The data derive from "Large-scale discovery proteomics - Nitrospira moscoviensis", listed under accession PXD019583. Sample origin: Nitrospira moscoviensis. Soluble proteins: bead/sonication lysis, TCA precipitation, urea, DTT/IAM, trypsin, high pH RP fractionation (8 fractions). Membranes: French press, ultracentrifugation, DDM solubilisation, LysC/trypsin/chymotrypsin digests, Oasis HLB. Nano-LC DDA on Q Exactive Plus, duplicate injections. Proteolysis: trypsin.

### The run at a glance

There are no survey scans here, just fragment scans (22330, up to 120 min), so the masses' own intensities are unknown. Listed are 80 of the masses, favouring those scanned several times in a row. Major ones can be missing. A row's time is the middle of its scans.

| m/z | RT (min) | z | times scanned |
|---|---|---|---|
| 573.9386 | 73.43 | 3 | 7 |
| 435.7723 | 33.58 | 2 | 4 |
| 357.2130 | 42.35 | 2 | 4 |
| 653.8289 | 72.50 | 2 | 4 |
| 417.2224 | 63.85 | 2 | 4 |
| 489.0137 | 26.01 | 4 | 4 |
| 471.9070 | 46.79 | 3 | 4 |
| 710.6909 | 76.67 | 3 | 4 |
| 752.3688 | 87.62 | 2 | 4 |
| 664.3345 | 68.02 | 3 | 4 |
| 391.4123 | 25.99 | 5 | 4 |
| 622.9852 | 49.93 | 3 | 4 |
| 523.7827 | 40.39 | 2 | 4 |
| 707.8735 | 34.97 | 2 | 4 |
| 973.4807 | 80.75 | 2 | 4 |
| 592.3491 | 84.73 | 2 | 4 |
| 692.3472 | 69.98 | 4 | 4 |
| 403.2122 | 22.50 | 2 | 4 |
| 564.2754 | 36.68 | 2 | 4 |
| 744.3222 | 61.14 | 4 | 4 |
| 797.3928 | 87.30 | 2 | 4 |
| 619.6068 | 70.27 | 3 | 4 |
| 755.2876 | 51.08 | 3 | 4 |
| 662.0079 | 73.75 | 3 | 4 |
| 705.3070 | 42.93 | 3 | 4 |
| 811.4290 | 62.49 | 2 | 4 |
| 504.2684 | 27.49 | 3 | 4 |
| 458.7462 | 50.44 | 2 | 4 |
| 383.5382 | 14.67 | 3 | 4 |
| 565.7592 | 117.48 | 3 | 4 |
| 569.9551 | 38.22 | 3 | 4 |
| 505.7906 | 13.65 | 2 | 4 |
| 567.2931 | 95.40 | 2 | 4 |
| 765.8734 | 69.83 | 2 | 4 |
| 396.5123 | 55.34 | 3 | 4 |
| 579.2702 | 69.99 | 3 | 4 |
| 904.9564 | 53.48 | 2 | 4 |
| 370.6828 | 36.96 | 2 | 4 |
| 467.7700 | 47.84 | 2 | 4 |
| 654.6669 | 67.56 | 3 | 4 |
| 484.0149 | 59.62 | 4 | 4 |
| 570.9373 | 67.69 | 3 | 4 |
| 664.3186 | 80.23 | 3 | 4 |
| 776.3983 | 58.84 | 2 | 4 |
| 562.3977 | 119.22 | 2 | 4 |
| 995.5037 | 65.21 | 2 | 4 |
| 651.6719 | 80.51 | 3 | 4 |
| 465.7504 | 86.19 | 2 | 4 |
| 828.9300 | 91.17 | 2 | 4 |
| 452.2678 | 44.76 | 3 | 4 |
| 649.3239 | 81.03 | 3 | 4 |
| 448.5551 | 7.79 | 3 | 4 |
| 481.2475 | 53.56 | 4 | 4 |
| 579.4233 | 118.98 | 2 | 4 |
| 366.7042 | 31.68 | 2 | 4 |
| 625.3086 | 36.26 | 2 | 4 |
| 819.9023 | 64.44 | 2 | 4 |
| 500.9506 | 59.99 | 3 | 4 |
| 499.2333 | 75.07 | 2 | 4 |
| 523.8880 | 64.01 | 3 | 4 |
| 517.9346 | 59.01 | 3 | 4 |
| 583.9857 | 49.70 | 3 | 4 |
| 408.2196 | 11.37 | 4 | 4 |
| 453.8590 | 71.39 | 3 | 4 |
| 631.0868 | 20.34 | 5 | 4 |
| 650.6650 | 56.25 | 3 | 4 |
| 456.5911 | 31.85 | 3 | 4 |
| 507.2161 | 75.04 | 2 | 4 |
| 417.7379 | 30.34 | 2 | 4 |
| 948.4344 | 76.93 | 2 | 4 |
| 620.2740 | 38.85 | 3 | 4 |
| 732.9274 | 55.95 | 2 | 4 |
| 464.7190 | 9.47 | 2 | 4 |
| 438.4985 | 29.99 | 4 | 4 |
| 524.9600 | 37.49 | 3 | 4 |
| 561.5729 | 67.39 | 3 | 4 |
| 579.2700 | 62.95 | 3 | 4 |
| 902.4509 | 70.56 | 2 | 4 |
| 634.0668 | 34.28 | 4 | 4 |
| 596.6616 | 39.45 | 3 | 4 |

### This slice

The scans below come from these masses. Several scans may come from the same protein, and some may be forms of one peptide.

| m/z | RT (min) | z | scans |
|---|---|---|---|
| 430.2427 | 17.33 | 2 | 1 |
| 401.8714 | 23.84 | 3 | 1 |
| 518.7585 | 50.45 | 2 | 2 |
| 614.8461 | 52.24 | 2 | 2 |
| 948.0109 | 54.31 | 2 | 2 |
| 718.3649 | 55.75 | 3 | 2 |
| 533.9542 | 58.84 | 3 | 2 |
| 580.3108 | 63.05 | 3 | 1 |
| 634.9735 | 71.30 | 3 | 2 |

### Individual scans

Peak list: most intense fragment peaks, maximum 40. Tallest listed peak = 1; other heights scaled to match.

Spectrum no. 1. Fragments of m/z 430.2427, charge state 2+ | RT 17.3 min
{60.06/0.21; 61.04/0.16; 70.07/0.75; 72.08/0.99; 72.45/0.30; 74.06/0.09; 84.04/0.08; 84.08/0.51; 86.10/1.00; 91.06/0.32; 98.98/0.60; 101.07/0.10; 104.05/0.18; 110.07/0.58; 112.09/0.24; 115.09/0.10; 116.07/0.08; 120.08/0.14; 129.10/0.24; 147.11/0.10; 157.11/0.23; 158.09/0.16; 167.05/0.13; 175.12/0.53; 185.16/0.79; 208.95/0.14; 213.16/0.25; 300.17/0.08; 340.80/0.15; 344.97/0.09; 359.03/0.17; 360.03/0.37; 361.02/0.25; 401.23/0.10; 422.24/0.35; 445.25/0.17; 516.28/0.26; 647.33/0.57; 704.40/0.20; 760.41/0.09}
Peaks accounted for: [(175.12, "y1 +R"), (445.25, "y4 +QAA"), (516.28, "y5 +A"), (647.33, "y6 +M"), (760.41, "y7 +L"), (213.16, "b2 +VL"), (157.11, "y1-H2O"), (158.09, "y1-NH3"), (300.17, "y3-NH3"), (185.16, "a2"), (72.08, "imm V"), (84.04, "imm Q-NH3"), (86.10, "imm L/I"), (101.07, "imm Q"), (104.05, "imm M"), (112.09, "imm R-NH3")]
Putative peptide: VLMAQAAR 99%

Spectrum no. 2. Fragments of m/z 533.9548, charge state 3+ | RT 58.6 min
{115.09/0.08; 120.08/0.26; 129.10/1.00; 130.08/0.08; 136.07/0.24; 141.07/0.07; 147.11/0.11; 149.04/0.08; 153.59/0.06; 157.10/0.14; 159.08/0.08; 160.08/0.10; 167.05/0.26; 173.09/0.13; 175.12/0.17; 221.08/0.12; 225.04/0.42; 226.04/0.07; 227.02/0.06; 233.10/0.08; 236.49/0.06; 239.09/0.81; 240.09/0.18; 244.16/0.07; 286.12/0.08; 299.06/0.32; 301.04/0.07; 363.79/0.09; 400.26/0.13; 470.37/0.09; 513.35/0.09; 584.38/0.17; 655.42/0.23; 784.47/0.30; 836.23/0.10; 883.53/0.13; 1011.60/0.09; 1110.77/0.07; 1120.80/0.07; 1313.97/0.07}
Peaks accounted for: [(147.11, "y1 +K"), (244.16, "y2 +P"), (400.26, "y3 +R"), (513.35, "y4 +I"), (584.38, "y5 +A"), (655.42, "y6 +A"), (784.47, "y7 +E"), (883.53, "y8 +V"), (157.10, "b2 +GV"), (130.08, "y1-NH3"), (129.10, "a2")]
Putative peptide: GVMTAEQVEAAIRPK 99%

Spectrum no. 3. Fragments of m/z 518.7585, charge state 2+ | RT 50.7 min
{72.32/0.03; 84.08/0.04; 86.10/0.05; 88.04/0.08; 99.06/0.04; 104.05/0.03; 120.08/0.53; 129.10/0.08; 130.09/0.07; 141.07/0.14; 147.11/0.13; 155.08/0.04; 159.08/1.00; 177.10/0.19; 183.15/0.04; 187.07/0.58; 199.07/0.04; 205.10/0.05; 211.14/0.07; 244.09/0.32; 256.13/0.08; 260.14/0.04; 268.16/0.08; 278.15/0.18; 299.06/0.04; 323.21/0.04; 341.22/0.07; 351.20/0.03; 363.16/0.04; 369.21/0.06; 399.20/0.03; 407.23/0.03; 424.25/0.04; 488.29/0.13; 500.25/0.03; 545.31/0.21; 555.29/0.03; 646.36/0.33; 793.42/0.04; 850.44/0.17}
Peaks accounted for: [(147.11, "y1 +K"), (278.15, "y2 +M"), (488.29, "y4 +PL"), (545.31, "y5 +G"), (646.36, "y6 +T"), (793.42, "y7 +F"), (850.44, "y8 +G"), (187.07, "b2 +DA"), (244.09, "b3 +G"), (129.10, "y1-H2O"), (130.09, "y1-NH3"), (260.14, "y2-H2O"), (88.04, "a1"), (159.08, "a2"), (155.08, "GP internal"), (177.10, "GF-CO internal"), (183.15, "PL-CO internal"), (205.10, "GF internal"), (211.14, "PL internal"), (256.13, "TGP internal"), (268.16, "GPL internal"), (369.21, "TGPL internal"), (399.20, "GPLM internal"), (84.08, "imm K-NH3"), (86.10, "imm L/I"), (104.05, "imm M"), (120.08, "imm F")]
Putative peptide: DAGFTGPLMK 99%

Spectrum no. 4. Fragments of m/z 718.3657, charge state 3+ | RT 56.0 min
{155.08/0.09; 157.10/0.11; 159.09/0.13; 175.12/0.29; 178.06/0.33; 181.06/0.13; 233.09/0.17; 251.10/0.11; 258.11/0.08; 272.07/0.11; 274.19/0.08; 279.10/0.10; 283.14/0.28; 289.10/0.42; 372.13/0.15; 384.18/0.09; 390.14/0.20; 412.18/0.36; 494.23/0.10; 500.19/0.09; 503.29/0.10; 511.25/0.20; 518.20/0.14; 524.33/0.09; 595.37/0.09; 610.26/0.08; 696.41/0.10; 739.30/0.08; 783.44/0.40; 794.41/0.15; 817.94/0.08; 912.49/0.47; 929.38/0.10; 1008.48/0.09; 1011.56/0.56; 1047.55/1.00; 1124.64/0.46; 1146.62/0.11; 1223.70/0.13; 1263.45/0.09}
Peaks accounted for: [(175.12, "y1 +R"), (274.19, "y2 +V"), (524.33, "y4 +HI"), (595.37, "y5 +A"), (696.41, "y6 +T"), (783.44, "y7 +S"), (912.49, "y8 +E"), (1011.56, "y9 +V"), (1124.64, "y10 +I"), (1223.70, "y11 +V"), (817.94, "y15^2+"), (289.10, "b2 +C(cam)Q"), (390.14, "b3 +T"), (518.20, "b4 +Q"), (929.38, "b8"), (272.07, "b2-NH3"), (372.13, "b3-H2O"), (500.19, "b4-H2O"), (155.08, "PG internal"), (258.11, "QE internal"), (283.14, "QPG internal"), (384.18, "TQPG internal"), (412.18, "PGQE internal"), (511.25, "PGQEV internal")]
Putative peptide: C(cam)QTQPGQEVIVESTAHIVR via the M+1 peak 99%

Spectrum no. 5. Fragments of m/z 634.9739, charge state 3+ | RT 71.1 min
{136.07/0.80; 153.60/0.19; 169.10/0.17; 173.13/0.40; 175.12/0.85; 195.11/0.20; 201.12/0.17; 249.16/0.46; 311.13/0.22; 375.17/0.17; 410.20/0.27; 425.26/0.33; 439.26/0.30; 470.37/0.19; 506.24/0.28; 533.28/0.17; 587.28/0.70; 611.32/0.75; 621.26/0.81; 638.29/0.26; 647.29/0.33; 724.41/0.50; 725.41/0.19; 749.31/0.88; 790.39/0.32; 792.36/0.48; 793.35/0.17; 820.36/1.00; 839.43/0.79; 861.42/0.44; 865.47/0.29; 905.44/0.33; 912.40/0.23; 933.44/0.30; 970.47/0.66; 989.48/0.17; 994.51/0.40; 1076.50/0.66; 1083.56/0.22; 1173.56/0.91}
Peaks accounted for: [(175.12, "y1 +R"), (425.26, "y3 +HL"), (611.32, "y5 +GE"), (724.41, "y6 +I"), (839.43, "y7 +D"), (970.47, "y8 +M"), (1083.56, "y9 +L"), (506.24, "b4"), (621.26, "b5 +D"), (311.13, "b5^2+"), (749.31, "b6 +Q"), (375.17, "b6^2+"), (820.36, "b7 +A"), (933.44, "b8 +L"), (533.28, "y9-H2O^2+"), (638.29, "b11-NH3^2+"), (792.36, "a7"), (905.44, "a8"), (136.07, "imm Y")]
Putative peptide: RADYDQALMDIGEHLR 99%

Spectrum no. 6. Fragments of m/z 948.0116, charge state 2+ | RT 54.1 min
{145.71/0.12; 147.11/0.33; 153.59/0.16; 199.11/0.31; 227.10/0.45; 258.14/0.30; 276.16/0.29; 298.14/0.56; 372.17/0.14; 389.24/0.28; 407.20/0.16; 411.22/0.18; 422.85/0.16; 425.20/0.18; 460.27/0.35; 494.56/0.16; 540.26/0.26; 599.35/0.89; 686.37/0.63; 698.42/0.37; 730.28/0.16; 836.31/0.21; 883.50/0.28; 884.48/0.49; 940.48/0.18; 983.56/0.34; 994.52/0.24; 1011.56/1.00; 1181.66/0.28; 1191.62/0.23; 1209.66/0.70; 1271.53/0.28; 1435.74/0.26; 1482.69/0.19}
Peaks accounted for: [(147.11, "y1 +K"), (276.16, "y2 +E"), (389.24, "y3 +L"), (460.27, "y4 +A"), (686.37, "y6 +PE"), (884.48, "y8 +PT"), (599.35, "b5"), (698.42, "b6 +V"), (883.50, "b8 +GQ"), (1011.56, "b9 +Q"), (1209.66, "b11 +PT"), (1435.74, "b13 +PE"), (258.14, "y2-H2O"), (994.52, "b9-NH3"), (983.56, "a9"), (1181.66, "a11"), (199.11, "PT internal"), (227.10, "PE internal"), (298.14, "PEA internal"), (425.20, "PTPE internal"), (540.26, "PEALE internal")]
Putative peptide: RLTLDVGQQPTPEALEK 99%

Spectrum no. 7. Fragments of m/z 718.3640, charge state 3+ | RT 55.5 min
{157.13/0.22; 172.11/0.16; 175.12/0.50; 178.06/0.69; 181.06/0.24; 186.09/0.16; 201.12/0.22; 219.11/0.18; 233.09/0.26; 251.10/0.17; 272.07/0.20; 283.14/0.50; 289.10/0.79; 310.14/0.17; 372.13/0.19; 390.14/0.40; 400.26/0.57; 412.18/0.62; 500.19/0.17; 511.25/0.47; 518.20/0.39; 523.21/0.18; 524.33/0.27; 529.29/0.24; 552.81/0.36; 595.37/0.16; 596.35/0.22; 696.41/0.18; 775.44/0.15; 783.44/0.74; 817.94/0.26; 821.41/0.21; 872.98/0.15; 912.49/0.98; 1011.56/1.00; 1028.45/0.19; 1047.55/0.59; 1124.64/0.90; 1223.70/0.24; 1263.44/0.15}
Peaks accounted for: [(175.12, "y1 +R"), (524.33, "y4 +HIV"), (595.37, "y5 +A"), (696.41, "y6 +T"), (783.44, "y7 +S"), (912.49, "y8 +E"), (1011.56, "y9 +V"), (1124.64, "y10 +I"), (1223.70, "y11 +V"), (817.94, "y15^2+"), (289.10, "b2 +C(cam)Q"), (390.14, "b3 +T"), (518.20, "b4 +Q"), (1028.45, "b9"), (872.98, "y16-H2O^2+"), (272.07, "b2-NH3"), (372.13, "b3-H2O"), (500.19, "b4-H2O"), (186.09, "GQ internal"), (283.14, "QPG internal"), (412.18, "PGQE internal"), (511.25, "PGQEV internal")]
Putative peptide: C(cam)QTQPGQEVIVESTAHIVR via the M+1 peak 99%

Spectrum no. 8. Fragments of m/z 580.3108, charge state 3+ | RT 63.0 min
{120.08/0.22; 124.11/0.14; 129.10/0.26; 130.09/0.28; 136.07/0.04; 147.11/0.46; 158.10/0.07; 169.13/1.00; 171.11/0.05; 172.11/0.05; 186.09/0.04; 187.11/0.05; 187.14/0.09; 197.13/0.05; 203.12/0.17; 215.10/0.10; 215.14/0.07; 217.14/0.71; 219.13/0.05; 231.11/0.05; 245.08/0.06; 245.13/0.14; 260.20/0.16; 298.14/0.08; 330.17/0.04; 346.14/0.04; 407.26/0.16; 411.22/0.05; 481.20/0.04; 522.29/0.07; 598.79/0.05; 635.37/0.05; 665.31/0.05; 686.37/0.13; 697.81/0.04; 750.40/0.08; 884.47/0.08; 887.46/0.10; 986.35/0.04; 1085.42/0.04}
Relative to scan 6, the neutral mass is about 156.10 Da lighter. Shared peaks include scan 6's y1, y6 and y8.
Peaks accounted for: [(147.11, "y1 +K"), (686.37, "y6"), (884.47, "y8 +PT"), (215.14, "b2 +LT"), (129.10, "y1-H2O"), (130.09, "y1-NH3"), (197.13, "b2-H2O"), (187.14, "a2"), (298.14, "PEA internal"), (330.17, "TLD internal"), (411.22, "PEAL internal")]
Putative peptide: LTLDVGQQPTPEALEK 90%
Probable co-eluting peptide: IMVDENM(ox)HDIDFLK/3 at m/z 579.27, with b2 245.13, y2 260.20, y3 407.26, y4 522.29, y5 635.37, y7 887.46

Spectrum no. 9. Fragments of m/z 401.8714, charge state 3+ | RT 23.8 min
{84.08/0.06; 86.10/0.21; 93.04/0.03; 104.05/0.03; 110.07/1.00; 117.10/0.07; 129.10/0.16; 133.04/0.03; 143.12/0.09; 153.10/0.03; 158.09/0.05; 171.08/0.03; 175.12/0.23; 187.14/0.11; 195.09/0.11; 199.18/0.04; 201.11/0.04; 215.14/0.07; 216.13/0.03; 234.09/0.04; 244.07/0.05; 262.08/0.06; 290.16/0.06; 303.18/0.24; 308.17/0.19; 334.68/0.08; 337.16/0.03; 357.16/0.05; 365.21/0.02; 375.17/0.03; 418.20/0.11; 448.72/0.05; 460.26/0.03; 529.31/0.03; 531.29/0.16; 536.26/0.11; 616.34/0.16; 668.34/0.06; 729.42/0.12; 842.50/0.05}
Peaks accounted for: [(175.12, "y1 +R"), (303.18, "y3 +GA"), (418.20, "y4 +D"), (531.29, "y5 +L"), (668.34, "y6 +H"), (334.68, "y6^2+"), (448.72, "y8^2+ +PM"), (195.09, "b2 +HG"), (308.17, "b3 +I"), (536.26, "b5 +PM"), (337.16, "b6^2+ +H"), (158.09, "y1-NH3"), (290.16, "b3-H2O"), (86.10, "imm L/I"), (104.05, "imm M"), (110.07, "imm H")]
Putative peptide: HGIPMHLDGAR 99%
Probable co-eluting peptide: VC(cam)TLLSKPER/3 at m/z 401.55, with y4 529.31, y5 616.34, y6 729.42, y7 842.50

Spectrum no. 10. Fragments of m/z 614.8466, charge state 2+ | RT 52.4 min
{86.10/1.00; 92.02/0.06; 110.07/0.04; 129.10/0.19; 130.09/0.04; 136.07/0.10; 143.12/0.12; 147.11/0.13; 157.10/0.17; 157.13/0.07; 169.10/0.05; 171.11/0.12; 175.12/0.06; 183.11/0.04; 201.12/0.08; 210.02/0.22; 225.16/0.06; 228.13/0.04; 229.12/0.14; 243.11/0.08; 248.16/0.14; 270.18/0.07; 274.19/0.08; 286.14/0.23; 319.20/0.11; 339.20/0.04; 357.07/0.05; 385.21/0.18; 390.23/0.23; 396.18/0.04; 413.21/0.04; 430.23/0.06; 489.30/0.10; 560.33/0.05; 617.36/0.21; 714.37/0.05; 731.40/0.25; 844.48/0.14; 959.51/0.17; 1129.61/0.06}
Peaks accounted for: [(147.11, "y1 +K"), (248.16, "y2 +T"), (319.20, "y3 +A"), (390.23, "y4 +A"), (489.30, "y5 +V"), (560.33, "y6 +A"), (617.36, "y7 +G"), (731.40, "y8 +N"), (844.48, "y9 +L"), (959.51, "y10 +D"), (1129.61, "y12 +GL"), (157.10, "b2 +VG"), (270.18, "b3 +L"), (385.21, "b4 +D"), (130.09, "y1-NH3"), (714.37, "y8-NH3"), (129.10, "a2"), (143.12, "GL-CO internal"), (171.11, "GL internal"), (201.12, "LD-CO internal"), (228.13, "LN internal"), (229.12, "LD internal"), (243.11, "NGA internal"), (286.14, "GLD internal"), (86.10, "imm L/I")]
Putative peptide: VGLDLNGAVAATK 99%

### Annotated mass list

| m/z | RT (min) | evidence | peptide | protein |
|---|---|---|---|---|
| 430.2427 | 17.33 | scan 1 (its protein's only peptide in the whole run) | VLMAQAAR | nadB (rests on one peptide) |
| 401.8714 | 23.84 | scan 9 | HGIPMHLDGAR | ltaA |
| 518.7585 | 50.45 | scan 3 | DAGFTGPLMK | aclB |
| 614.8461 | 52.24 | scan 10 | VGLDLNGAVAATK | aclB |
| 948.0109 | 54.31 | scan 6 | RLTLDVGQQPTPEALEK | aclB |
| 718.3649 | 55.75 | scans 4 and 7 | C(cam)QTQPGQEVIVESTAHIVR via the M+1 peak | ltaA |
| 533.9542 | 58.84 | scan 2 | GVMTAEQVEAAIRPK | ltaA |
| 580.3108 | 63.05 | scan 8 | LTLDVGQQPTPEALEK | aclB |
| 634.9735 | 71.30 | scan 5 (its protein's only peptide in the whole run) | RADYDQALMDIGEHLR | Coenzyme Q-binding protein COQ10 START domain-containing protein (A0A0K2GHU2) (rests on one peptide) |

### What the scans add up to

- Scans 2, 4, 7 and 9: 3 peptides of L-allo-threonine aldolase (ltaA, A0A0K2GAZ3). These scans cover residues 68-86, 108-122 and 161-171 of its 343 residues.
- Scans 3, 6, 8 and 10: 4 peptides of ATP-citrate lyase, beta subunit (aclB, A0A0K2G827). These scans cover residues 66-78, 137-153 and 157-166 of its 398 residues.